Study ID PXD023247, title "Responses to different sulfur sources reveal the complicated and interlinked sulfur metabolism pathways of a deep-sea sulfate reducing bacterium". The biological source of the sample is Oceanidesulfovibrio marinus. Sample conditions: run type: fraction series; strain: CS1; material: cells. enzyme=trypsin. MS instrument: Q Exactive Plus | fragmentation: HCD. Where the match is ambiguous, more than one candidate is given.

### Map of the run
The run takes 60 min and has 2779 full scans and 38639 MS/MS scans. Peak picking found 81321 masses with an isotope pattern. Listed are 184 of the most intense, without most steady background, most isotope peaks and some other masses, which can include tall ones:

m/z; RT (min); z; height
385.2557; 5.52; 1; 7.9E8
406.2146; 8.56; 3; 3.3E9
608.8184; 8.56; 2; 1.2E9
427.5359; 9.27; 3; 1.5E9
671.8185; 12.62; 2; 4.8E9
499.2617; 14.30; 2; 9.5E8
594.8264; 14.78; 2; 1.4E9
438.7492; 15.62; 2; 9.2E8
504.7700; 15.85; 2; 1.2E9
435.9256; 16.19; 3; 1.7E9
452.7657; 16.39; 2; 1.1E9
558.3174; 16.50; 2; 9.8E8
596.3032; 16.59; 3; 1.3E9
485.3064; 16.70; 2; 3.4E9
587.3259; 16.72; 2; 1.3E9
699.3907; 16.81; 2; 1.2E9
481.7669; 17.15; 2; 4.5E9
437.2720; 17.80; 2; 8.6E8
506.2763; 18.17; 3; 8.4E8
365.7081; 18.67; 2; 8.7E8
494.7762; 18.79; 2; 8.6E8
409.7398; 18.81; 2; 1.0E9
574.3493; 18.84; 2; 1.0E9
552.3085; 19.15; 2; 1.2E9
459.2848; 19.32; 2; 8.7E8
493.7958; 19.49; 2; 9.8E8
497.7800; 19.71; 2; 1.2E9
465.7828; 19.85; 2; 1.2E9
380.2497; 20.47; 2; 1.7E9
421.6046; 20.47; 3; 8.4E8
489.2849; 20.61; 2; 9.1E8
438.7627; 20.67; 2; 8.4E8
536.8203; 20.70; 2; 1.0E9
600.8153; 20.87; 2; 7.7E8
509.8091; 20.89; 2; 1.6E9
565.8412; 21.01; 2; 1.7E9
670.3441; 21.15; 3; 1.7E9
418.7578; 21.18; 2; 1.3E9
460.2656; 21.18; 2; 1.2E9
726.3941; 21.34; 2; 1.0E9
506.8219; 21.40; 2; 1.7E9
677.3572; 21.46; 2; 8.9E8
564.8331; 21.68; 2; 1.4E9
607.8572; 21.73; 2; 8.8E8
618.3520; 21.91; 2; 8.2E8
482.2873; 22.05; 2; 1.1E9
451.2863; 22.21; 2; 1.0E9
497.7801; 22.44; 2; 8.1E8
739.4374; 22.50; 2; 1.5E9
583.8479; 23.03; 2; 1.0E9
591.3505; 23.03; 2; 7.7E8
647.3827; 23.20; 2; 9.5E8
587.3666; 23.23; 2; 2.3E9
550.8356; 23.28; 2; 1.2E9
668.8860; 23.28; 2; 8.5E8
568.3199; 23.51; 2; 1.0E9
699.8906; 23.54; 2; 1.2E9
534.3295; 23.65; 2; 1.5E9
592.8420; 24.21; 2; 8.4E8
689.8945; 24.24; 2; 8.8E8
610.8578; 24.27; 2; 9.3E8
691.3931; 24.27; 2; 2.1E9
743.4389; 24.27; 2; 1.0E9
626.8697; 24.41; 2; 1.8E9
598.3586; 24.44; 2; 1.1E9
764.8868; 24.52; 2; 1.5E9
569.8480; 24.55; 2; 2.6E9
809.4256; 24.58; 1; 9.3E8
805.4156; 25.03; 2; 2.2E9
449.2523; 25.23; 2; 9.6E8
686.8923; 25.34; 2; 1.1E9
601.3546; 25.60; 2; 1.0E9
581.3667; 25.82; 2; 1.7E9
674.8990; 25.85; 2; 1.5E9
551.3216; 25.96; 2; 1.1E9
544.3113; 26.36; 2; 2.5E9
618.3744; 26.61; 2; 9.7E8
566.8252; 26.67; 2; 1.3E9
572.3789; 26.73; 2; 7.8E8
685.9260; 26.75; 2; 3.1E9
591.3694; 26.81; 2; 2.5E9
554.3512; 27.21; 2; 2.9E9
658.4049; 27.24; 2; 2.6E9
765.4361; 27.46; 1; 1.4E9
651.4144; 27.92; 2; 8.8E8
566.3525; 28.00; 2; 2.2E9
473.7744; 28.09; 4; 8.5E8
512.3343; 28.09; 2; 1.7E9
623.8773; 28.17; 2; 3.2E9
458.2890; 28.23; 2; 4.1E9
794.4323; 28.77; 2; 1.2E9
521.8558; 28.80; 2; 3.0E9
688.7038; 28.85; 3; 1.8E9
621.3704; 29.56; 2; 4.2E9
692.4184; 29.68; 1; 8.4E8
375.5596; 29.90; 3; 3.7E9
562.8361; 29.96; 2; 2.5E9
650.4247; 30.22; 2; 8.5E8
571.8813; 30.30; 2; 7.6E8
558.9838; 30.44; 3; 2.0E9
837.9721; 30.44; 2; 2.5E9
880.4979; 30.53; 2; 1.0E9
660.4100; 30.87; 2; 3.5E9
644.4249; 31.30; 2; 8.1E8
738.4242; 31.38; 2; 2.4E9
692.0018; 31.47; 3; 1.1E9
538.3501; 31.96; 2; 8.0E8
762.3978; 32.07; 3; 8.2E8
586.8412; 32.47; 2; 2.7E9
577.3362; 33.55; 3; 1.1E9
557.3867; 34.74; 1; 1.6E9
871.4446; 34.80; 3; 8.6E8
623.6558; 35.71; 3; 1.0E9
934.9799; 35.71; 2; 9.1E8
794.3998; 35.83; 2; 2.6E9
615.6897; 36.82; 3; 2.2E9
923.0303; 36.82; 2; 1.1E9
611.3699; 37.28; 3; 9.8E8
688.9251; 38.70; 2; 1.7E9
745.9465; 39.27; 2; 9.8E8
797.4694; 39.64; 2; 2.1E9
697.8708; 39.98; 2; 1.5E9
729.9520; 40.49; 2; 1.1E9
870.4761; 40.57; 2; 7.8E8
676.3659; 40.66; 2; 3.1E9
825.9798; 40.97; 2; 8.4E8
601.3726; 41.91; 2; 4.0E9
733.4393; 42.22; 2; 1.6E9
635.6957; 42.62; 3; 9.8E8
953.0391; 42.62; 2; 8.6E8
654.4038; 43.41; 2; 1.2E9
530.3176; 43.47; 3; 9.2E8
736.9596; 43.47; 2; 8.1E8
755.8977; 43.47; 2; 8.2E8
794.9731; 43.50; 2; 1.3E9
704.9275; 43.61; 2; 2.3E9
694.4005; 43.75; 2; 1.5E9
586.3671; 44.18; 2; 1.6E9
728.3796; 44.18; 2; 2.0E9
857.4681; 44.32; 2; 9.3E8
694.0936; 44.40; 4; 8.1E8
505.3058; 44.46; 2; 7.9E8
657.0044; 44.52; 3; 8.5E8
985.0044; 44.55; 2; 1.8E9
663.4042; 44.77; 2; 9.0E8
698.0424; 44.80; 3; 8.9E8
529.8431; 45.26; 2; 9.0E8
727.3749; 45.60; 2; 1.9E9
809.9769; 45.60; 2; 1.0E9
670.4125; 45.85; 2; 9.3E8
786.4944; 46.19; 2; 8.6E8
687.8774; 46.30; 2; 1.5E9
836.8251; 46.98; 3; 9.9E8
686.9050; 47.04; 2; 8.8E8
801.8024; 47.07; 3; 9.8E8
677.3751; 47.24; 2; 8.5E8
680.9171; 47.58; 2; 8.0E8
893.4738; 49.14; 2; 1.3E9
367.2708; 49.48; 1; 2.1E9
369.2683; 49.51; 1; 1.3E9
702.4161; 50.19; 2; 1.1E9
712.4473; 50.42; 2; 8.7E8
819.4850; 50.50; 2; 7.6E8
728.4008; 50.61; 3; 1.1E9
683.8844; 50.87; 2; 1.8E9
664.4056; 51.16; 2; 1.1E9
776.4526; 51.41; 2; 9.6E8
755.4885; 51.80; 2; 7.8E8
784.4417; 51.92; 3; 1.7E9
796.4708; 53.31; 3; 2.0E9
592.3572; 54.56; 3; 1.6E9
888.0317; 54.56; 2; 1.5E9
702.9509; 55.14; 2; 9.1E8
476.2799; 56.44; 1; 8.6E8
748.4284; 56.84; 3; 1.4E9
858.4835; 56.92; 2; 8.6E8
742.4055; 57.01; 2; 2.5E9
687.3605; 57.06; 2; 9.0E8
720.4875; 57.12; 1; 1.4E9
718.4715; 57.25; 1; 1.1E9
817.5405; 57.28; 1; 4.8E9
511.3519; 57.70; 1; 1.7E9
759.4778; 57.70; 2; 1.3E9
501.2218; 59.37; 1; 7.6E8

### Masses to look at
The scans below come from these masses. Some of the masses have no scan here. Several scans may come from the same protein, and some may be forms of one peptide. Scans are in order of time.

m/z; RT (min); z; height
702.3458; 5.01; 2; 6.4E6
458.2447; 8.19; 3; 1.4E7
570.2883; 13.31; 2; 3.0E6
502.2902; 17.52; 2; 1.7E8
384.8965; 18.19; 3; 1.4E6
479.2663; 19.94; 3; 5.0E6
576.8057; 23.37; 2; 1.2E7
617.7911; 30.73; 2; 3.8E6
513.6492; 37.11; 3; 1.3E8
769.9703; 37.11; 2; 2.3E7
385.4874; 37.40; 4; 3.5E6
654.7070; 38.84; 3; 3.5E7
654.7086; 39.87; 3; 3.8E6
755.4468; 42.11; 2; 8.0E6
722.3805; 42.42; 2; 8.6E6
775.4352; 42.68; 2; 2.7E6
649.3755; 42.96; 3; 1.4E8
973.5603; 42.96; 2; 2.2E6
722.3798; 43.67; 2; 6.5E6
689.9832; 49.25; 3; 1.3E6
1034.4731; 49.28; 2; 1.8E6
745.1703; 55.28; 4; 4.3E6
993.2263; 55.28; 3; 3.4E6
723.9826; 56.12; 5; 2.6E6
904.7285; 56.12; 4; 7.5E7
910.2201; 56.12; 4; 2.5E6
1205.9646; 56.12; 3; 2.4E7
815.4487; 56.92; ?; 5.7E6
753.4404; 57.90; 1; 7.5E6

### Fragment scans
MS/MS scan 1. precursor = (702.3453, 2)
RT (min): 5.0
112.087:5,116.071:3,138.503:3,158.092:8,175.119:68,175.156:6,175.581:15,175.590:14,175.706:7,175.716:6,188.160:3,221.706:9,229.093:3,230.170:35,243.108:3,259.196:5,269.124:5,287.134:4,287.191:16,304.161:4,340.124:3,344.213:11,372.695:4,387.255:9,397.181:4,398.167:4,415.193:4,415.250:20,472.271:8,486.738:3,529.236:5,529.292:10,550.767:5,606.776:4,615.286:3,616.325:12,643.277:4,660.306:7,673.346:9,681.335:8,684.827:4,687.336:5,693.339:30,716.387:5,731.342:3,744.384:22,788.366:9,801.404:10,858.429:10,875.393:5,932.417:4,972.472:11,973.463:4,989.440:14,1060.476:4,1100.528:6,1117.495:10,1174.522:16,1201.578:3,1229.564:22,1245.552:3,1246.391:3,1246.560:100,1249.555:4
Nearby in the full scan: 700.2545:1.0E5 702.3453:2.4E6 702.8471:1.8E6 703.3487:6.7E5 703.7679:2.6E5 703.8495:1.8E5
What each peak is:
imm. R-NH3 112.087
y1-NH3 158.092
y1 175.119
internal GGN 229.093
tag ion 230.170
internal NQ 243.108
a1 259.196
y2-NH3 287.134
b1 287.191
y2 304.161
b2 344.213
a3 387.255
y3-NH3 415.193
b3 415.250
b4 472.271
y4-NH3 529.236
b5 529.292
b6 616.325
y6-NH3 643.277
y6 660.306
b7 673.346
prec-H2O²⁺ 693.339
a8 716.387
y7 731.342
b8 744.384
y8 788.366
b9 801.404
b10 858.429
y9 875.393
y10 932.417
b11 972.472
y11 989.440
y12 1060.476
b12 1100.528
y13 1117.495
a13 1201.578
b13 1229.564
Hits: {"[+229.1629]-GGAGGSGAGGNQER": "very high, 99%"}
Source protein: DUF6651 domain-containing protein (E8L03_00410, A0ABX6NA59)

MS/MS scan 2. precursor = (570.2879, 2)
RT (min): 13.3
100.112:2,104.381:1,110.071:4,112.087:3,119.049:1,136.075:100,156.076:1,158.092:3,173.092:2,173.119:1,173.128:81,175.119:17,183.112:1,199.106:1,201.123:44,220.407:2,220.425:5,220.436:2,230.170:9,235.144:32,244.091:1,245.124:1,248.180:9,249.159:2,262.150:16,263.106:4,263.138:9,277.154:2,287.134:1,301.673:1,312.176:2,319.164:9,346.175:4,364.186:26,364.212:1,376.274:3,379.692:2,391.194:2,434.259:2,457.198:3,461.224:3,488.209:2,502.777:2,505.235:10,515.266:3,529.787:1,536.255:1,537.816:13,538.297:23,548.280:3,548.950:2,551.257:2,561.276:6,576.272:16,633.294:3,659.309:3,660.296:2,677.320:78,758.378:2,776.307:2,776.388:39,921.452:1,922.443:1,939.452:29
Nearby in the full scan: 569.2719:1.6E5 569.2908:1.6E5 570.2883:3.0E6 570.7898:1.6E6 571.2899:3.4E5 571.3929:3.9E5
What each peak is:
imm. R-NH3 112.087
imm. Y 136.075
y1-NH3 158.092
internal TA 173.092
a2 173.128
y1 175.119
b2-H2O 183.112
b2 201.123
internal YV-CO 235.144
internal NE 244.091
y2-NH3 245.124
internal LY-CO 249.159
y2 262.150
internal YV 263.138
internal LY 277.154
internal TAN 287.134
b3-H2O 346.175
b3 364.186
y7-H2O²⁺ 379.692
y3 391.194
y8-H2O²⁺ 461.224
y4-NH3 488.209
y4 505.235
prec-H2O²⁺ 561.276
y5 576.272
y6-H2O 659.309
y6-NH3 660.296
y6 677.320
y7-H2O 758.378
y7 776.388
y8 939.452
Hits: {"SLYVTANESR": "very high, 99%"}
Source protein: Phosphate acetyltransferase (E8L03_10970, A0ABX6NIH9)

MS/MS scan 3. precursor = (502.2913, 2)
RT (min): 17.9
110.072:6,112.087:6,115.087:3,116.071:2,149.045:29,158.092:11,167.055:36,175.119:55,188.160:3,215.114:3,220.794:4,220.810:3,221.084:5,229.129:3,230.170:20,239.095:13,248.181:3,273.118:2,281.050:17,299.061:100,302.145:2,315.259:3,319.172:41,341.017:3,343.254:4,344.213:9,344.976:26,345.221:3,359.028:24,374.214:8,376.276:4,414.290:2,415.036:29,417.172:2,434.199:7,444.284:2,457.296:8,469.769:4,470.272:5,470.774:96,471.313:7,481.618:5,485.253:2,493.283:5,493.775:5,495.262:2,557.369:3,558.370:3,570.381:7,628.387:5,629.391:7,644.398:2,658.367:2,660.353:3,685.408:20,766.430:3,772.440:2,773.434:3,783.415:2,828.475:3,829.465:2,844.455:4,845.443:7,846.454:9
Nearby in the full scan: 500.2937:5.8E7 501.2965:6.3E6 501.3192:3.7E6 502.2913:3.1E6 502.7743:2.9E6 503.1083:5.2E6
What each peak is:
imm. R-NH3 112.087
y1-NH3 158.092
y1 175.119
y2-NH3 215.114
tag ion 230.170
y3-NH3 302.145
y3 319.172
b1 344.213
y4-NH3 417.172
y4 434.199
b2 457.296
prec-H2O²⁺ 493.283
prec-NH3²⁺ 493.775
b3 570.381
b4 685.408
b5 772.440
b6 829.465
Hits: {"[+229.1629]-NLIN[+0.9840]SGR": "very high, 99%"}
Source protein: Phosphate acetyltransferase (E8L03_10970, A0ABX6NIH9)

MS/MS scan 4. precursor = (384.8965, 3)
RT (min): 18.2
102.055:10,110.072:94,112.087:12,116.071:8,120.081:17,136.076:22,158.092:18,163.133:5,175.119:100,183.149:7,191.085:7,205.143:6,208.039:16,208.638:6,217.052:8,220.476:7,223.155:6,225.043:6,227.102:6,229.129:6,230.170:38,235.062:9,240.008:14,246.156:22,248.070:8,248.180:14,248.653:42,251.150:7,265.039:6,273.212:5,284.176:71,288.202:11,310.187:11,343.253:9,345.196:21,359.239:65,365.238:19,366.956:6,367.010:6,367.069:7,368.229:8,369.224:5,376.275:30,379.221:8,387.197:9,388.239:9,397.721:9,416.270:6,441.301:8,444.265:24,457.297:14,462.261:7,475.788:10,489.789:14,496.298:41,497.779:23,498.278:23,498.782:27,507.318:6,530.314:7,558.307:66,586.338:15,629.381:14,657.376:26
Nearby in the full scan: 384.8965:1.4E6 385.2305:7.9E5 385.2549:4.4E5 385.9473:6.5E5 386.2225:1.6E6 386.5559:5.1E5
What each peak is:
imm. H 110.072
imm. R-NH3 112.087
y1-NH3 158.092
y1 175.119
internal HL-CO 223.155
y2-NH3 229.129
tag ion 230.170
y2 246.156
y4²⁺ 248.653
internal HL 251.150
b1 345.196
y3 359.239
prec-NH3³⁺ 379.221
b5²⁺ 397.721
a2 416.270
b2 444.265
y4 496.298
a3 530.314
b3 558.307
a4 629.381
b4 657.376
Hits: {"[+229.1629]-DVNVHLAR": "very high, 99%"}
Source protein: PLD phosphodiesterase domain-containing protein (E8L03_04965, A0ABX6NCK8)

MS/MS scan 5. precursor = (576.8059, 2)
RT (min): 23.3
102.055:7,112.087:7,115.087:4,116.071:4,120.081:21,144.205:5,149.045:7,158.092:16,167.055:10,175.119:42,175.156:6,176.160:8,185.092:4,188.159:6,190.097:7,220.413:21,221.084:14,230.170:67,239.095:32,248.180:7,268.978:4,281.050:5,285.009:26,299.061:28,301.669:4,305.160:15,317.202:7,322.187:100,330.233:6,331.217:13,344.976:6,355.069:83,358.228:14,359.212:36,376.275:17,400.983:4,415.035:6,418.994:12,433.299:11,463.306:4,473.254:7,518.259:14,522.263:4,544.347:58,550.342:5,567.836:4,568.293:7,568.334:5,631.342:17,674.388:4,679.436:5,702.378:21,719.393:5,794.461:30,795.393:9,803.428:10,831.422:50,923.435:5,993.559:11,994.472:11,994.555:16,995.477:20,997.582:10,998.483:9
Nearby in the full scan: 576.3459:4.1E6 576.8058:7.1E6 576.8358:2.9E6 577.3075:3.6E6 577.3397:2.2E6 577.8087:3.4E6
What each peak is:
imm. E 102.055
imm. R-NH3 112.087
imm. F 120.081
y1-NH3 158.092
y1 175.119
tag ion 230.170
y2-NH3 305.160
y2 322.187
a1 330.233
b1 358.228
b2 518.259
y4 522.263
prec-NH3²⁺ 568.293
b3 631.342
a4 674.388
b4 702.378
a5 803.428
b5 831.422
Hits: {"[+229.1629]-QC[+57.0215]IAEFR": "very high, 99%"}
Source protein: PLD phosphodiesterase domain-containing protein (E8L03_04965, A0ABX6NCK8)

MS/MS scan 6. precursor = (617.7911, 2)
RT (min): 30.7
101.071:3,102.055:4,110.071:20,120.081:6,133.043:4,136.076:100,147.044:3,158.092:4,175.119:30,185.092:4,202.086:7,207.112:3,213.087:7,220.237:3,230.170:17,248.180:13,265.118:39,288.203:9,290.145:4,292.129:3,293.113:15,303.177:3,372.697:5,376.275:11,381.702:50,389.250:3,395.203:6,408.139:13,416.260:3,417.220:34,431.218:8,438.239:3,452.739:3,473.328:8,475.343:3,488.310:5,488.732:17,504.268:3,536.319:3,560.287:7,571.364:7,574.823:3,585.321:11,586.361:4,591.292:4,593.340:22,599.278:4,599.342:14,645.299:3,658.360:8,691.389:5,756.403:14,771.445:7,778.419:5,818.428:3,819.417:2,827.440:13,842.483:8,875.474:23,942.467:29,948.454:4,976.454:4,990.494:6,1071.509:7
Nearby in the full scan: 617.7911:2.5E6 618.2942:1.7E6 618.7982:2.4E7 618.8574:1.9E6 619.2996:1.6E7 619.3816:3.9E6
What each peak is:
imm. E 102.055
imm. F 120.081
imm. Y 136.076
y1-NH3 158.092
y1 175.119
a2 265.118
y2 288.203
internal AYG 292.129
b2 293.113
y3 389.250
b3 408.139
y4 536.319
y5 593.340
y6 756.403
y7 827.440
y8 942.467
y9 1071.509
Hits: {"YEDAYGFTLR": "very high, 99%"}
Source protein: Phosphate acetyltransferase (E8L03_10970, A0ABX6NIH9)

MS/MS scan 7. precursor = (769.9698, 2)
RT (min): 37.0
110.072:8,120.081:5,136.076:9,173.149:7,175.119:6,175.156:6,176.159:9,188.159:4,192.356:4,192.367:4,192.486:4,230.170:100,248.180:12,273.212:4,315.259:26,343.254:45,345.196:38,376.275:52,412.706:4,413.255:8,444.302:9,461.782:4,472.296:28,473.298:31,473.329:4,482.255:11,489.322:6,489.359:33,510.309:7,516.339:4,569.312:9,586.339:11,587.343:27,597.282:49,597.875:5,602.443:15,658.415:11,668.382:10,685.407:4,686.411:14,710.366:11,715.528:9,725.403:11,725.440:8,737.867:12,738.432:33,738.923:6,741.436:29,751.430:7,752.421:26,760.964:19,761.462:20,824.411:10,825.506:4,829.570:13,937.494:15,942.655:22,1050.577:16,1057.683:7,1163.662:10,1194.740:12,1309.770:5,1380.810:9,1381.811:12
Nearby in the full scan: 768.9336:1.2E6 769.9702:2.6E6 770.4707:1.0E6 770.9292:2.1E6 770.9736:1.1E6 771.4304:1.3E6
What each peak is:
imm. H 110.072
tag ion 230.170
b1 345.196
y1 376.275
b5²⁺ 412.706
b2 482.255
y2 489.359
b3 597.282
y8²⁺ 597.875
y3 602.443
b4 710.366
y4 715.528
prec-H2O²⁺ 760.964
prec-NH3²⁺ 761.462
b5 824.411
y5 829.570
b6 937.494
y6 942.655
b7 1050.577
y7 1057.683
b8 1163.662
y8 1194.740
Hits: {"[+229.1629]-DHDINLILK[+229.1629]": "very high, 99%"}
Source protein: Phosphate acetyltransferase (E8L03_10970, A0ABX6NIH9)

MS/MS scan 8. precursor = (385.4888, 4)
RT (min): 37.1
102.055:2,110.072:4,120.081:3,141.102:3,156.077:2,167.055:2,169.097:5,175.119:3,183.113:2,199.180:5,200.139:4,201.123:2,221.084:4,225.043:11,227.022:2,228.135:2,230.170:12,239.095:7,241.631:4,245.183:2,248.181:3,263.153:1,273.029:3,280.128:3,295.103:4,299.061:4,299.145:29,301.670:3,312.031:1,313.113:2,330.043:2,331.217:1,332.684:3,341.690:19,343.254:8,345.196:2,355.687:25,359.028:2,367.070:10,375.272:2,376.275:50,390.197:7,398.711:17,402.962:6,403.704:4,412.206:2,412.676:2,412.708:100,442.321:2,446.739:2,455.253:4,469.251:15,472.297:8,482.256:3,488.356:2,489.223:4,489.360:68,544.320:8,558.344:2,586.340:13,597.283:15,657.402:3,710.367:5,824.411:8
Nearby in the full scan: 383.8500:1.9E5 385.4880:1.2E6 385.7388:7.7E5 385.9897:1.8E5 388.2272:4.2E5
Same neutral mass as scan 7, in a different charge state and at about the same time. Recurring here: scan 7's b1, b2, b3, b4, b5, b5²⁺, y1 and y2.
What each peak is:
imm. H 110.072
internal IN-CO 200.139
internal IN 228.135
tag ion 230.170
b2²⁺ 241.631
y2²⁺ 245.183
b3²⁺ 299.145
b1 345.196
b4²⁺ 355.687
y1 376.275
b5-H2O²⁺ 403.704
b5²⁺ 412.708
b6²⁺ 469.251
b2 482.256
y2 489.360
b3 597.283
b4 710.367
b5 824.411
Hits: {"[+229.1629]-DHDINLILK[+229.1629]": "very high, 99%"}
Source protein: Phosphate acetyltransferase (E8L03_10970, A0ABX6NIH9)

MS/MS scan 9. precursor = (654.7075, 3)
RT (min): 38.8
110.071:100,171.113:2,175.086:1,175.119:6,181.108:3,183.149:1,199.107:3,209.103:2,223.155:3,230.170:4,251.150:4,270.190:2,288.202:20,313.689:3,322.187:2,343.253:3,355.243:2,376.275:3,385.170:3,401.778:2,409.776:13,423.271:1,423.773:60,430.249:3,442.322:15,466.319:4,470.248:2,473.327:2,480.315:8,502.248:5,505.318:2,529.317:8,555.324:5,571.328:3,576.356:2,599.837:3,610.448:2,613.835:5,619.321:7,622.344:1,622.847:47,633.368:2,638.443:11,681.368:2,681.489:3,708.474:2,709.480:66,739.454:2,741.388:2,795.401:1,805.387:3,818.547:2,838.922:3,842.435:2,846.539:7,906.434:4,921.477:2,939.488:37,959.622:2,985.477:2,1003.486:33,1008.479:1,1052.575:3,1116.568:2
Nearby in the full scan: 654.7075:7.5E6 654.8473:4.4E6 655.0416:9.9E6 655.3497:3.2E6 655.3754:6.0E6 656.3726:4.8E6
What each peak is:
imm. H 110.071
internal VA 171.113
y1 175.119
internal AH-CO 181.108
internal PT 199.107
internal AH 209.103
internal HL-CO 223.155
tag ion 230.170
internal HL 251.150
internal AHL 322.187
b1 343.253
internal PTGE 385.170
b6²⁺ 423.773
b2 442.322
y9-CH4SO²⁺ 470.248
b7²⁺ 480.315
y9²⁺ 502.248
y5-CH4SO 555.324
a4 610.448
y5 619.321
b4 638.443
a5 681.489
b5 709.480
y7-CH4SO 741.388
y7 805.387
a6 818.547
y8-CH4SO 842.435
b6 846.539
y8 906.434
y9-CH4SO 939.488
b7 959.622
y9-H2O 985.477
y9 1003.486
y10-CH4SO 1052.575
y10 1116.568
Hits: {"[+229.1629]-LVPVAHLPTGEPIM[+15.9949]SR": "very high, 99%"}
Source protein: DUF6651 domain-containing protein (E8L03_00410, A0ABX6NA59)

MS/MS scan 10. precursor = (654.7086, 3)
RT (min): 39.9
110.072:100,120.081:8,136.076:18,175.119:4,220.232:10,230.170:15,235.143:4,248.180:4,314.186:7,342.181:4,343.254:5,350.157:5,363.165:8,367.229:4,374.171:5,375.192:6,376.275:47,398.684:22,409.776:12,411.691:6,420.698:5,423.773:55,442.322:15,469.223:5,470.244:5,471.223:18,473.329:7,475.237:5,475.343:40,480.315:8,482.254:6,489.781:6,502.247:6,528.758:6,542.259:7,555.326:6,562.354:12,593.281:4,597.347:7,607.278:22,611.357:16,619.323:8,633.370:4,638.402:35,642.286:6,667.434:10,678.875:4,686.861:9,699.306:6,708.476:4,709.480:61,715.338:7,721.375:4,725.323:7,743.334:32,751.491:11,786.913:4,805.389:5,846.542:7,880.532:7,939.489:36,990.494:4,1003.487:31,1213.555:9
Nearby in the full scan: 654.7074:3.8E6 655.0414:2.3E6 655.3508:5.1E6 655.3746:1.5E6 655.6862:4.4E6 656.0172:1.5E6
Same precursor as scan 9. Shared peaks include scan 9's b6, b6²⁺, b7²⁺, y1, y5, y7, y9 and y9²⁺.
What each peak is:
imm. H 110.072
y1 175.119
tag ion 230.170
b1 343.254
b6²⁺ 423.773
b2 442.322
y9-CH4SO²⁺ 470.244
b7²⁺ 480.315
y9²⁺ 502.247
y5-CH4SO 555.326
y5 619.323
prec-CH4SO³⁺ 633.370
b5 709.480
y7 805.389
b6 846.542
y9-CH4SO 939.489
y9 1003.487
Hits: {"[+229.1629]-LVPVAHLPTGEPIM[+15.9949]SR": "very high, 99%"}
Source protein: DUF6651 domain-containing protein (E8L03_00410, A0ABX6NA59)
Looks chimeric with: [+229.1629]-HDC[+57.0215]TPPFEIYVK[+229.1629]/3 at m/z 655.35, with y1 376.275, y2 475.343, b2 482.254, y3 638.402, b3 642.286, b4 743.334, y4 751.491, y5 880.532, b8 1213.555

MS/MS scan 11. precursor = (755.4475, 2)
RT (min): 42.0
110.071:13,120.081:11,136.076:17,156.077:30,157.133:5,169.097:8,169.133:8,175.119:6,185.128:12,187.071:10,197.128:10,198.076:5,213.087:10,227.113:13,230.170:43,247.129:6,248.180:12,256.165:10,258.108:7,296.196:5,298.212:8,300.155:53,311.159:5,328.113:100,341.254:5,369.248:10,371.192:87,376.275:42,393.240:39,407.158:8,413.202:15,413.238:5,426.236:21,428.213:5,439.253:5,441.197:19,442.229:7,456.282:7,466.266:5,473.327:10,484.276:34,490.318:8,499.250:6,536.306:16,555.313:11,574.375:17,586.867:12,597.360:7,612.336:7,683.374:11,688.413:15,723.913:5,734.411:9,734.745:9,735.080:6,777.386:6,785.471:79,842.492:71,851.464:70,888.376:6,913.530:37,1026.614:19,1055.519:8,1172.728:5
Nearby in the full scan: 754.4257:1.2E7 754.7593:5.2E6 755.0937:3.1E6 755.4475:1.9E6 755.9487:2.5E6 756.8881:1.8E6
What each peak is:
internal AL-CO 157.133
internal AL 185.128
b2 187.071
tag ion 230.170
internal ALA 256.165
internal LAI 298.212
b3 300.155
internal ALAI 369.248
b4 371.192
y1 376.275
y6-NH3²⁺ 413.238
a5 456.282
b5-H2O 466.266
b5 484.276
y2 490.318
b6 597.360
y4 688.413
y5 785.471
y6 842.492
y7 913.530
y8 1026.614
Hits: {"DALAILAGPPTNK[+229.1629]": "very high, 99%"}
Source protein: DUF6651 domain-containing protein (E8L03_00410, A0ABX6NA59)

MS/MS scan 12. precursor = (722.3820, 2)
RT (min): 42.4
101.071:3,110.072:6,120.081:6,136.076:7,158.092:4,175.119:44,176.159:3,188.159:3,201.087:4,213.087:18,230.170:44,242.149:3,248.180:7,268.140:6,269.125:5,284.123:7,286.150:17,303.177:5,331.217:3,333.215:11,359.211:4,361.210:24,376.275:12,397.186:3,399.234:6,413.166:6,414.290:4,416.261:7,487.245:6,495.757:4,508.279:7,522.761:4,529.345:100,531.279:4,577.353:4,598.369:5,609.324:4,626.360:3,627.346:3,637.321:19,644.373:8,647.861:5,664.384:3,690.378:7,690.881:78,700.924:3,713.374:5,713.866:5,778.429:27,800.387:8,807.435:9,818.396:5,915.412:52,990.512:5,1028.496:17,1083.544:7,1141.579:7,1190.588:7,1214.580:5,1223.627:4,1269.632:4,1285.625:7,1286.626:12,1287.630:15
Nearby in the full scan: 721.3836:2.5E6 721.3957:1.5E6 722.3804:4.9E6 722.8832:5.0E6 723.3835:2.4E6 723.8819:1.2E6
What each peak is:
imm. Q 101.071
imm. F 120.081
imm. Y 136.076
y1-NH3 158.092
y1 175.119
tag ion 230.170
internal IQ 242.149
y2-NH3 286.150
y2 303.177
a1 333.215
b1 361.210
y3-NH3 399.234
y3 416.261
b2 508.279
y4 529.345
a3 609.324
y5-NH3 627.346
b3 637.321
y5 644.373
prec-H2O²⁺ 713.374
prec-NH3²⁺ 713.866
b4 800.387
y6 807.435
b5 915.412
b6 1028.496
y8 1083.544
b7 1141.579
b8 1269.632
Hits: {"[+229.1629]-MFEYN[+0.9840]LIQR": "very high, 99%"}
Source protein: Phosphate acetyltransferase (E8L03_10970, A0ABX6NIH9)

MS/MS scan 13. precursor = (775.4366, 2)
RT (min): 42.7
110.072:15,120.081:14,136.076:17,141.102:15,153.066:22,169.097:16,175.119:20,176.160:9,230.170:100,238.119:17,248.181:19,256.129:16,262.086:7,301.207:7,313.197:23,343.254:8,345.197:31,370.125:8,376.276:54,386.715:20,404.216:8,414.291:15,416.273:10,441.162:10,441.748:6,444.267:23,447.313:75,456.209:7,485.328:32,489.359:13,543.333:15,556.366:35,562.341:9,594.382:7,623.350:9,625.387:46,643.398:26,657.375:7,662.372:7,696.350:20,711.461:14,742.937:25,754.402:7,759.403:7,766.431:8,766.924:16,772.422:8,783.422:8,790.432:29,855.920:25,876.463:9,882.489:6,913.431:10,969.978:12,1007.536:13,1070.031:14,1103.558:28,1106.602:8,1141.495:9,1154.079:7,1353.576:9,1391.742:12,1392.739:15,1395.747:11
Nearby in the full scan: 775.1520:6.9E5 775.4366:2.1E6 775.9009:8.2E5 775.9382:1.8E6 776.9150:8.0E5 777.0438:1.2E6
What each peak is:
tag ion 230.170
b1 345.197
y1 376.276
a2 416.273
b2 444.267
y2 447.313
b3 543.333
y3 562.341
b4 657.375
prec-H2O²⁺ 766.431
prec-NH3²⁺ 766.924
y5-NH3 876.463
y6 1007.536
b7 1103.558
y7 1106.602
Hits: {"[+229.1629]-DVVNW[+31.9898]LDAK[+229.1629]": "high, 90%"}
Source protein: Phosphate acetyltransferase (E8L03_10970, A0ABX6NIH9)

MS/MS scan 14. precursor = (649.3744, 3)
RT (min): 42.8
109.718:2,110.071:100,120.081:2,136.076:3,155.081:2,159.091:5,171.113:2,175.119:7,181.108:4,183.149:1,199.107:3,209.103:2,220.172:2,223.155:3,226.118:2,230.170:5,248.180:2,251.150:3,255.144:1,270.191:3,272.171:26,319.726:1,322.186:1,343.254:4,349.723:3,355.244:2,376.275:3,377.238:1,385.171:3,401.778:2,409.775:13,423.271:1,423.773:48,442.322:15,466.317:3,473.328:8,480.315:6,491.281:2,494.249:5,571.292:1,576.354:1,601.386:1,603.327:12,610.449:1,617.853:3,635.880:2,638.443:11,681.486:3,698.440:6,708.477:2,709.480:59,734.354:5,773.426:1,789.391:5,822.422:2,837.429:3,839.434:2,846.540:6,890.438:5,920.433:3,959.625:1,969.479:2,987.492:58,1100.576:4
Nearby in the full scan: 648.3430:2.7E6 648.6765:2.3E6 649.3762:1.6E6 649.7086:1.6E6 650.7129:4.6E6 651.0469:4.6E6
Compared with scan 9, the neutral mass is about 16.00 Da lighter. Shared peaks include that scan's b2, b4, b5, b6, b6²⁺, b7, b7²⁺ and y1. Moved by the same mass, divided by the ion's charge: that scan's y5 to 603.327, y7 to 789.391, y8 to 890.438, y9 to 987.492, y9²⁺ to 494.249.
What each peak is:
imm. H 110.071
internal VA 171.113
y1 175.119
internal AH-CO 181.108
internal PT 199.107
internal AH 209.103
internal HL-CO 223.155
tag ion 230.170
internal HL 251.150
internal AHL 322.186
b1 343.254
internal PTGE 385.171
b6²⁺ 423.773
b2 442.322
b7²⁺ 480.315
y9²⁺ 494.249
y5 603.327
a4 610.449
b4 638.443
a5 681.486
b5 709.480
y7 789.391
b6 846.540
y8 890.438
b7 959.625
y9-H2O 969.479
y9 987.492
y10 1100.576
Hits: {"[+229.1629]-LVPVAHLPTGEPIMSR": "very high, 99%"}
Source protein: DUF6651 domain-containing protein (E8L03_00410, A0ABX6NA59)

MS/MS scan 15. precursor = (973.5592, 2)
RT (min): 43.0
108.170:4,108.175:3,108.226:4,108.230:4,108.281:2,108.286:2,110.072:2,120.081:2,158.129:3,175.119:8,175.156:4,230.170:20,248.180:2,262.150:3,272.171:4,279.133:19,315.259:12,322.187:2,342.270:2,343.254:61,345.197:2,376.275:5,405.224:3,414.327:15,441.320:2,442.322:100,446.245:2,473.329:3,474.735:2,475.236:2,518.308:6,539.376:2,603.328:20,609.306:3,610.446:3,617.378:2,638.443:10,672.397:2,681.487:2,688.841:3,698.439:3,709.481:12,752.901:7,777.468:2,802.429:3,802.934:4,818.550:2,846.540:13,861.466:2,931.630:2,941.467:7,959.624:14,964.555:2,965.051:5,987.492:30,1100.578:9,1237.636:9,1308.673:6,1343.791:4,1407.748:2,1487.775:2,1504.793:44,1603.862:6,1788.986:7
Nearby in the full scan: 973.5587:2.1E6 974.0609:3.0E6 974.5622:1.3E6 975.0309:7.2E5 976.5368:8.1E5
The same neutral mass as scan 14, at another charge and at about the same time. Recurring here: scan 14's b4, b5, b6, b7, y1, y5, y9 and y10.
What each peak is:
imm. H 110.072
y1 175.119
tag ion 230.170
y2 262.150
a1 315.259
internal AHL 322.187
b1 343.254
internal PVAH 405.224
a2 414.327
b2 442.322
internal PVAHL 518.308
b3 539.376
y5 603.328
a4 610.446
b4 638.443
b11²⁺ 672.397
a5 681.487
b5 709.481
y14²⁺ 752.901
b13²⁺ 777.468
y15²⁺ 802.429
y15²⁺ 13C 802.934
a6 818.550
b6 846.540
a7 931.630
b7 959.624
prec-H2O²⁺ 964.555
prec-NH3²⁺ 965.051
y9 987.492
y10 1100.578
y11 1237.636
y12 1308.673
b11 1343.791
y13 1407.748
y14-NH3 1487.775
y14 1504.793
y15 1603.862
Hits: {"[+229.1629]-LVPVAHLPTGEPIMSR": "very high, 99%"}
Source protein: DUF6651 domain-containing protein (E8L03_00410, A0ABX6NA59)

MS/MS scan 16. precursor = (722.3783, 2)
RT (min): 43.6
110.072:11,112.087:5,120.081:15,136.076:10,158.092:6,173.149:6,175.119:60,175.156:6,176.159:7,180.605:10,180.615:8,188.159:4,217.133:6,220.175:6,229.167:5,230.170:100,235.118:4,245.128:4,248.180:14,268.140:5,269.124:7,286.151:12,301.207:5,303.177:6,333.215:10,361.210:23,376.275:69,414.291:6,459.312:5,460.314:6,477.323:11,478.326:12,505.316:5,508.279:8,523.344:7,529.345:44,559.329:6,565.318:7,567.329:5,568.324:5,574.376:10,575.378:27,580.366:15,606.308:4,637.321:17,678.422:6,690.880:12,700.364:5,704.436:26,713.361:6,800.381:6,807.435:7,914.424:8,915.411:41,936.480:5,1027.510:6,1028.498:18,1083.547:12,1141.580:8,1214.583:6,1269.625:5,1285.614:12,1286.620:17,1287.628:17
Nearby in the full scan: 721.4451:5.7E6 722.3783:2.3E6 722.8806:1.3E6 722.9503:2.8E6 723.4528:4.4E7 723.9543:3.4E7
Same precursor as scan 12. Shared peaks include that scan's b5, b6, b7, y1, y2, y4, y6 and y8.
What each peak is:
imm. R-NH3 112.087
imm. F 120.081
imm. Y 136.076
y1-NH3 158.092
y1 175.119
tag ion 230.170
y2-NH3 286.151
y2 303.177
a1 333.215
b1 361.210
b2 508.279
y4 529.345
b3 637.321
b4 800.381
y6 807.435
b5 915.411
y7 936.480
b6 1028.498
y8 1083.547
b7 1141.580
Hits: {"[+229.1629]-MFEYN[+0.9840]LIQR": "very high, 99%"}
Source protein: Phosphate acetyltransferase (E8L03_10970, A0ABX6NIH9)

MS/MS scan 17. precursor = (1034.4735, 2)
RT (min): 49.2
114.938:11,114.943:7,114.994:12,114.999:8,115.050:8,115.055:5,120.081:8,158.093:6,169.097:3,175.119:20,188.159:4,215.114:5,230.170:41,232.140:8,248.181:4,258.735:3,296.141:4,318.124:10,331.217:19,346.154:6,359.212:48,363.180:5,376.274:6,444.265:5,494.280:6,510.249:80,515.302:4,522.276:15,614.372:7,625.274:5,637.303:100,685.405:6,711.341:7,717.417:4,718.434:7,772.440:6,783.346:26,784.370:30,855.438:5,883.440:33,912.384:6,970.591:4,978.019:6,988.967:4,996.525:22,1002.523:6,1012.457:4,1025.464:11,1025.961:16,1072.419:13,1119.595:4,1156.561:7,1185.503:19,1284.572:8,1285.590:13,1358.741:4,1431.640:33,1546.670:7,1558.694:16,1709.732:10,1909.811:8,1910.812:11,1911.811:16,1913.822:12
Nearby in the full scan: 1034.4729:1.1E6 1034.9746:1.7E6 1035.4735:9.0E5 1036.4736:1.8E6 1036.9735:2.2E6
What each peak is:
imm. F 120.081
y1-NH3 158.093
y1 175.119
y2-NH3 215.114
tag ion 230.170
y2 232.140
a1 331.217
y3-NH3 346.154
b1 359.212
y3 363.180
a2 494.280
y4 510.249
b2 522.276
y5 625.274
b3 637.303
y7 783.346
b4 784.370
b5 883.440
y8 912.384
b6 996.525
prec-H2O²⁺ 1025.464
prec-NH3²⁺ 1025.961
y9 1072.419
b7 1156.561
y10 1185.503
y11 1284.572
b8 1285.590
y12 1431.640
y13 1546.670
b11 1558.694
y14 1709.732
Hits: {"[+229.1629]-EYDFVLC[+57.0215]EGTDFMGR": "very high, 99%"}
Source protein: Phosphate acetyltransferase (E8L03_10970, A0ABX6NIH9)

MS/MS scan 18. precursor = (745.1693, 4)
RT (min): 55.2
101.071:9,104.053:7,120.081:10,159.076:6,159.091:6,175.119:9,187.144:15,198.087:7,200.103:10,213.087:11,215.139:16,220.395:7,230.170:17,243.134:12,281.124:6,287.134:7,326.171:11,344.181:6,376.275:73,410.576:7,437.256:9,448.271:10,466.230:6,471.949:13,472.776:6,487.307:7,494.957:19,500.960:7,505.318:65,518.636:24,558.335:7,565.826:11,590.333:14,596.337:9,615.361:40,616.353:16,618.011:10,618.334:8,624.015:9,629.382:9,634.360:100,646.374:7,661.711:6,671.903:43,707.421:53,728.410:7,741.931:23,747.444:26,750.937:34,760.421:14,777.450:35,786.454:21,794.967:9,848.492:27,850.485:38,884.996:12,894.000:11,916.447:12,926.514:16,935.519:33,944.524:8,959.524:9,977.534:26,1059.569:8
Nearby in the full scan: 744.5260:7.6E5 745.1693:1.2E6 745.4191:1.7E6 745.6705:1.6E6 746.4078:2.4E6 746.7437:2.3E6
What each peak is:
imm. Q 101.071
internal AS 159.076
internal TI-CO 187.144
internal AQ 200.103
internal TI 215.139
tag ion 230.170
internal IE 243.134
internal SAQ 287.134
internal TIE-H2O 326.171
internal TIE 344.181
y1 376.275
y2-H2O 487.307
y2 505.318
b6²⁺ 565.826
y8²⁺ 596.337
b7²⁺ 615.361
y3-H2O 616.353
y3 634.360
b8²⁺ 671.903
b9²⁺ 707.421
b10-H2O²⁺ 741.931
y4 747.444
b10²⁺ 750.937
b11-H2O²⁺ 777.450
b11²⁺ 786.454
y5 848.492
b12²⁺ 850.485
b13-H2O²⁺ 884.996
b13²⁺ 894.000
b14-H2O²⁺ 935.519
b14²⁺ 944.524
y6-H2O 959.524
y6 977.534
Hits: {"[+229.1629]-SK[+229.1629]TPEEVIASAQSTIETLEEK[+229.1629]": "very high, 99%"}
Source protein: Phosphate acetyltransferase (E8L03_10970, A0ABX6NIH9)

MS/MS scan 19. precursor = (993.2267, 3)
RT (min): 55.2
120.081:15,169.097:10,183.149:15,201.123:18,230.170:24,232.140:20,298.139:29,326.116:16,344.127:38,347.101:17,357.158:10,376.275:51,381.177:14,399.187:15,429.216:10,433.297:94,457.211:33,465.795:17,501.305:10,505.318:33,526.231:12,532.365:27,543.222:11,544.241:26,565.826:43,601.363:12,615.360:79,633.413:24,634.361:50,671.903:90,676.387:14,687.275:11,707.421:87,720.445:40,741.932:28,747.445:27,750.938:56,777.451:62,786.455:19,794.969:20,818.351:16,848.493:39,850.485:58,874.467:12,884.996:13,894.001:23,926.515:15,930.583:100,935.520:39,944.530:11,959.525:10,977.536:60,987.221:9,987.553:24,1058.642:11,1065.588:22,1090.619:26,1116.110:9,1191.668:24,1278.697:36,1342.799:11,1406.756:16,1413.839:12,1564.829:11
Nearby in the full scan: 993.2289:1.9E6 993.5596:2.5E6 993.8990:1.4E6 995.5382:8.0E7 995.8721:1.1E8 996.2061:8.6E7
The same neutral mass as scan 18, at another charge and at about the same time. Shared peaks include scan 18's b13²⁺, b14²⁺, y1, y2, y3, y4, y5 and y6.
What each peak is:
tag ion 230.170
y1 376.275
b5²⁺ 501.305
y2 505.318
b6²⁺ 565.826
b7²⁺ 615.360
y3 634.361
b8²⁺ 671.903
b9²⁺ 707.421
b10-H2O²⁺ 741.932
y4 747.445
b10²⁺ 750.938
b11-H2O²⁺ 777.451
b11²⁺ 786.455
y5 848.493
b12²⁺ 850.485
b13-H2O²⁺ 884.996
b13²⁺ 894.001
b14-H2O²⁺ 935.520
b14²⁺ 944.530
y6-H2O 959.525
y6 977.536
prec-H2O³⁺ 987.221
prec-NH3³⁺ 987.553
b16²⁺ 1065.588
y7 1090.619
b17²⁺ 1116.110
y8 1191.668
y9 1278.697
b8 1342.799
y10 1406.756
b9 1413.839
y12 1564.829
Hits: {"[+229.1629]-SK[+229.1629]TPEEVIASAQSTIETLEEK[+229.1629]": "very high, 99%"}
Source protein: Phosphate acetyltransferase (E8L03_10970, A0ABX6NIH9)

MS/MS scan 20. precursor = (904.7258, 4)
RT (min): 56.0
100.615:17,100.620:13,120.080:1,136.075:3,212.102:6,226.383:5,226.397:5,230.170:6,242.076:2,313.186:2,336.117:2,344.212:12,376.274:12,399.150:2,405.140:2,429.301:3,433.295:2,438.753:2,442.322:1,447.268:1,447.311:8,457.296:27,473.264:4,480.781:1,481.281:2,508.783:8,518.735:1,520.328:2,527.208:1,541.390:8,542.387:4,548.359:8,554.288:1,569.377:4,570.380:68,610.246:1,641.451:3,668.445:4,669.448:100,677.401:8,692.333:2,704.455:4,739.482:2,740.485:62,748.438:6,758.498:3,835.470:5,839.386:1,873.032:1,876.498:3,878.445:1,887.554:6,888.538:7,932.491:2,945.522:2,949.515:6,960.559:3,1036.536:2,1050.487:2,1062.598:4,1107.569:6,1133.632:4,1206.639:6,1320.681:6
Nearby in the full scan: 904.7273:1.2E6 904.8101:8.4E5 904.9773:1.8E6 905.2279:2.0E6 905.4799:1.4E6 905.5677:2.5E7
What each peak is:
imm. Y 136.075
tag ion 230.170
y1 376.274
y2-H2O 429.301
b2 442.322
y2 447.311
b3 541.390
y3 548.359
y4 677.401
b4 704.455
y5 748.438
y6 835.470
b6 876.498
y7-NH3 932.491
y7 949.515
b7 1036.536
y8 1062.598
b8 1107.569
y9 1133.632
b9 1206.639
b10 1320.681
Hits: {"[+229.1629]-VLVYGDC[+57.0215]AVNPNPDADQLAQIALNSAETAK[+229.1629]": "very high, 99%"}
Source protein: Phosphate acetyltransferase (E8L03_10970, A0ABX6NIH9)

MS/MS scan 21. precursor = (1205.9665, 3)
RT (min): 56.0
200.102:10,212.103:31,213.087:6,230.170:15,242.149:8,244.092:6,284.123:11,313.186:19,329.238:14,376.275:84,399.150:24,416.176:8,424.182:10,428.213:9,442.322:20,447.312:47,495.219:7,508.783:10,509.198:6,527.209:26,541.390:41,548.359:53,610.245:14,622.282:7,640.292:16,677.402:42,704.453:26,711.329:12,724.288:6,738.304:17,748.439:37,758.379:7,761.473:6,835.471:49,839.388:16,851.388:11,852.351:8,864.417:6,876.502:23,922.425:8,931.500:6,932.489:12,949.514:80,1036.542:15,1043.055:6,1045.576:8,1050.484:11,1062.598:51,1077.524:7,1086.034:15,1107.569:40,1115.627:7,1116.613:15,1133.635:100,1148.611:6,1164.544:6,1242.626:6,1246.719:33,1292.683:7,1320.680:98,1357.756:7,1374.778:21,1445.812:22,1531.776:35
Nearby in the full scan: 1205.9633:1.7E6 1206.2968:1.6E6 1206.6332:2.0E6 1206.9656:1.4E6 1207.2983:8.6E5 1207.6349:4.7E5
Same neutral mass as scan 20, in a different charge state and at about the same time. The peaks in common include scan 20's y2, y3, y4, y5, y6, y7, y8 and y9.
What each peak is:
internal AQ 200.102
internal NP 212.103
internal PD 213.087
tag ion 230.170
internal QL 242.149
internal DQ 244.092
internal PDA 284.123
internal QLA 313.186
b1 329.238
y1 376.275
internal PDAD 399.150
internal PNPD 424.182
internal ADQL 428.213
b2 442.322
y2 447.312
internal PNPDA 495.219
internal PDADQ 527.209
b3 541.390
y3 548.359
internal PNPDAD 610.245
internal PDADQL 640.292
y4 677.402
b4 704.453
y5 748.439
b5 761.473
y6 835.471
b6 876.502
y7-H2O 931.500
y7-NH3 932.489
y7 949.514
y18²⁺ 1043.055
y8-NH3 1045.576
y8 1062.598
b8 1107.569
y9-H2O 1115.627
y9-NH3 1116.613
y9 1133.635
y20²⁺ 1148.611
y10 1246.719
a10 1292.683
b10 1320.680
y11-NH3 1357.756
y11 1374.778
y12 1445.812
b12 1531.776
Hits: {"[+229.1629]-VLVYGDC[+57.0215]AVNPNPDADQLAQIALNSAETAK[+229.1629]": "very high, 99%"}
Source protein: Phosphate acetyltransferase (E8L03_10970, A0ABX6NIH9)

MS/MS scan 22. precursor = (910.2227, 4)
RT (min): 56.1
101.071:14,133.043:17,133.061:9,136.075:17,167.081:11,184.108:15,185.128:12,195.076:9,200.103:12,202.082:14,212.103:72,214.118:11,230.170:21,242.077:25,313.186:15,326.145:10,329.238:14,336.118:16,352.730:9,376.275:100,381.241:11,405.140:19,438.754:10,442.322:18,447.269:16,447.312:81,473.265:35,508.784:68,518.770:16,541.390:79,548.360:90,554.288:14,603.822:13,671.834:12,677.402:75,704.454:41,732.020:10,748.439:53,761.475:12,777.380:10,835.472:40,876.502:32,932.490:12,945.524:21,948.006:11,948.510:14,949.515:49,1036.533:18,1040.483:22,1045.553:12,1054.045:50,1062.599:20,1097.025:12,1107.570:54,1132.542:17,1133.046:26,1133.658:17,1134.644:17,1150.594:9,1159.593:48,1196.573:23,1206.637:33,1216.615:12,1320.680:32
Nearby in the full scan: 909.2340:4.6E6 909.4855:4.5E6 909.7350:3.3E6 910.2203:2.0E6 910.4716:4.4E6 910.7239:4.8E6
Against scan 21, this peptide measures about 21.98 Da heavier. Shared peaks include that scan's y1, y2, y3, y4, y5, y6, y7 and y8. Moved by the same mass, divided by the ion's charge: scan 21's y18²⁺ to 1054.045, y20²⁺ to 1159.593.
What each peak is:
imm. Q 101.071
imm. C(cam) 133.043
imm. Y 136.075
internal NP-CO 184.108
internal LA 185.128
internal AQ 200.103
internal NS 202.082
internal NP 212.103
internal VN 214.118
tag ion 230.170
internal QLA 313.186
internal NPN 326.145
b1 329.238
internal YGD 336.118
y1 376.275
b2 442.322
y2 447.312
b3 541.390
y3 548.360
y4 677.402
b4 704.454
y5 748.439
b5 761.475
y6 835.472
b6 876.502
y7-NH3 932.490
y16²⁺ 948.006
y16²⁺ 13C 948.510
y7 949.515
b7 1036.533
y18²⁺ 1054.045
y8 1062.599
b8 1107.570
y20-H2O²⁺ 1150.594
y20²⁺ 1159.593
b9 1206.637
y21²⁺ 1216.615
b10 1320.680
Hits: {"[+229.1629]-VLVYGDC[+57.0215]AVNPNPDADQLAQIALNSAETAK[+229.1629], carrying a sodium ion in place of a proton (+21.982 Da) at an undetermined site": "high, 90%"}
Source protein: Phosphate acetyltransferase (E8L03_10970, A0ABX6NIH9)

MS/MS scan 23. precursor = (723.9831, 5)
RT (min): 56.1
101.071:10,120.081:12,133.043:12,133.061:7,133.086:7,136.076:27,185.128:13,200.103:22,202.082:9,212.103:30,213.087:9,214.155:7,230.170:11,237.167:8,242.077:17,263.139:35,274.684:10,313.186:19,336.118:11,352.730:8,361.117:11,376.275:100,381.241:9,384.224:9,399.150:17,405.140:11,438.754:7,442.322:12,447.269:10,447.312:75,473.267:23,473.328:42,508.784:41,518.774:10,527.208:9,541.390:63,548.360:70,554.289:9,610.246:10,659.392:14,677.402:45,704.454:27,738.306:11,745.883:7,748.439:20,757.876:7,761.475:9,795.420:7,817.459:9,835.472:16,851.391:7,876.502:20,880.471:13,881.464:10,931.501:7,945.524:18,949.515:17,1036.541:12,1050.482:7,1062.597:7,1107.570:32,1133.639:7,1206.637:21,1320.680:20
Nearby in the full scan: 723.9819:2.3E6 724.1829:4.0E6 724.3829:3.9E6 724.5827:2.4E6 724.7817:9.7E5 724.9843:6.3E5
Same neutral mass as scan 21, at another charge and at about the same time. Recurring here: scan 21's y2, y3, y4, y5, y6, y7, y8 and y9.
What each peak is:
imm. Q 101.071
imm. C(cam) 133.043
imm. Y 136.076
internal LA 185.128
internal AQ 200.103
internal NS 202.082
internal NP 212.103
internal PD 213.087
tag ion 230.170
internal VY 263.139
y3²⁺ 274.684
internal QLA 313.186
internal YGD 336.118
y1 376.275
internal AQIA 384.224
internal PDAD 399.150
b2 442.322
y2 447.312
internal PDADQ 527.208
b3 541.390
y3 548.360
internal PNPDAD 610.246
y4-H2O 659.392
y4 677.402
b4 704.454
y5 748.439
b5 761.475
y6-H2O 817.459
y6 835.472
b6 876.502
y7-H2O 931.501
y7 949.515
b7 1036.541
y8 1062.597
b8 1107.570
y9 1133.639
b9 1206.637
b10 1320.680
Hits: {"[+229.1629]-VLVYGDC[+57.0215]AVNPNPDADQLAQIALNSAETAK[+229.1629]": "very high, 99%"}
Source protein: Phosphate acetyltransferase (E8L03_10970, A0ABX6NIH9)

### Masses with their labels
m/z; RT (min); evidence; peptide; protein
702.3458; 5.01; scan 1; [+229.1629]-GGAGGSGAGGNQER; DUF6651 domain-containing protein (A0ABX6NA59)
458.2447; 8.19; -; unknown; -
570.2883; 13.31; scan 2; SLYVTANESR; Phosphate acetyltransferase (A0ABX6NIH9)
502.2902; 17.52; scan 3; [+229.1629]-NLIN[+0.9840]SGR; Phosphate acetyltransferase (A0ABX6NIH9)
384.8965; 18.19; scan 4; [+229.1629]-DVNVHLAR; PLD phosphodiesterase domain-containing protein (A0ABX6NCK8)
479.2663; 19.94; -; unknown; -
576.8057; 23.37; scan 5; [+229.1629]-QC[+57.0215]IAEFR; PLD phosphodiesterase domain-containing protein (A0ABX6NCK8)
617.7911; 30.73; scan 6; YEDAYGFTLR; Phosphate acetyltransferase (A0ABX6NIH9)
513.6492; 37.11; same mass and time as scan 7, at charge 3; [+229.1629]-DHDINLILK[+229.1629]; Phosphate acetyltransferase (A0ABX6NIH9)
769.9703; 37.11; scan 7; [+229.1629]-DHDINLILK[+229.1629]; Phosphate acetyltransferase (A0ABX6NIH9)
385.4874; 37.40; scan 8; [+229.1629]-DHDINLILK[+229.1629]; Phosphate acetyltransferase (A0ABX6NIH9)
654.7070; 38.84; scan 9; [+229.1629]-LVPVAHLPTGEPIM[+15.9949]SR; DUF6651 domain-containing protein (A0ABX6NA59)
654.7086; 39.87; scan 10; [+229.1629]-LVPVAHLPTGEPIM[+15.9949]SR; DUF6651 domain-containing protein (A0ABX6NA59)
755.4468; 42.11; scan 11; DALAILAGPPTNK[+229.1629]; DUF6651 domain-containing protein (A0ABX6NA59)
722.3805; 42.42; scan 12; [+229.1629]-MFEYN[+0.9840]LIQR; Phosphate acetyltransferase (A0ABX6NIH9)
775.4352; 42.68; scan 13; [+229.1629]-DVVNW[+31.9898]LDAK[+229.1629]; Phosphate acetyltransferase (A0ABX6NIH9)
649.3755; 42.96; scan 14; [+229.1629]-LVPVAHLPTGEPIMSR; DUF6651 domain-containing protein (A0ABX6NA59)
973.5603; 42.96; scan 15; [+229.1629]-LVPVAHLPTGEPIMSR; DUF6651 domain-containing protein (A0ABX6NA59)
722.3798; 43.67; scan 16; [+229.1629]-MFEYN[+0.9840]LIQR; Phosphate acetyltransferase (A0ABX6NIH9)
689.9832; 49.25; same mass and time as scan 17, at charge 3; [+229.1629]-EYDFVLC[+57.0215]EGTDFMGR; Phosphate acetyltransferase (A0ABX6NIH9)
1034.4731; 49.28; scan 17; [+229.1629]-EYDFVLC[+57.0215]EGTDFMGR; Phosphate acetyltransferase (A0ABX6NIH9)
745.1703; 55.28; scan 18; [+229.1629]-SK[+229.1629]TPEEVIASAQSTIETLEEK[+229.1629]; Phosphate acetyltransferase (A0ABX6NIH9)
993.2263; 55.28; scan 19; [+229.1629]-SK[+229.1629]TPEEVIASAQSTIETLEEK[+229.1629]; Phosphate acetyltransferase (A0ABX6NIH9)
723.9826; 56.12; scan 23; [+229.1629]-VLVYGDC[+57.0215]AVNPNPDADQLAQIALNSAETAK[+229.1629]; Phosphate acetyltransferase (A0ABX6NIH9)
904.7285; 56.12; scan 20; [+229.1629]-VLVYGDC[+57.0215]AVNPNPDADQLAQIALNSAETAK[+229.1629]; Phosphate acetyltransferase (A0ABX6NIH9)
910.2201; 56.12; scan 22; [+229.1629]-VLVYGDC[+57.0215]AVNPNPDADQLAQIALNSAETAK[+229.1629] + a sodium ion in place of a proton (+21.982 Da) (site open); Phosphate acetyltransferase (A0ABX6NIH9)
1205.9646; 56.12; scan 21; [+229.1629]-VLVYGDC[+57.0215]AVNPNPDADQLAQIALNSAETAK[+229.1629]; Phosphate acetyltransferase (A0ABX6NIH9)
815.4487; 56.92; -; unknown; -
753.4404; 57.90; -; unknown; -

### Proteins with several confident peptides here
- Scans 1, 9, 10, 11, 14 and 15: 3 peptides of DUF6651 domain-containing protein (E8L03_00410, A0ABX6NA59). These scans cover residues 7-19, 150-165 and 195-208 of its 239 residues.
- Scans 2, 3, 6, 7, 8, 12, 13, 16, 17, 18, 19, 20, 21, 22 and 23: 9 peptides of Phosphate acetyltransferase (E8L03_10970, A0ABX6NIH9). These scans cover residues 4-13, 52-60, 68-77, 81-87, 105-119, 147-167, 219-227, 377-385 and 536-565 of its 704 residues.
- Scans 4 and 5: 2 peptides of PLD phosphodiesterase domain-containing protein (E8L03_04965, A0ABX6NCK8). These scans cover residues 227-234 and 390-396 of its 722 residues.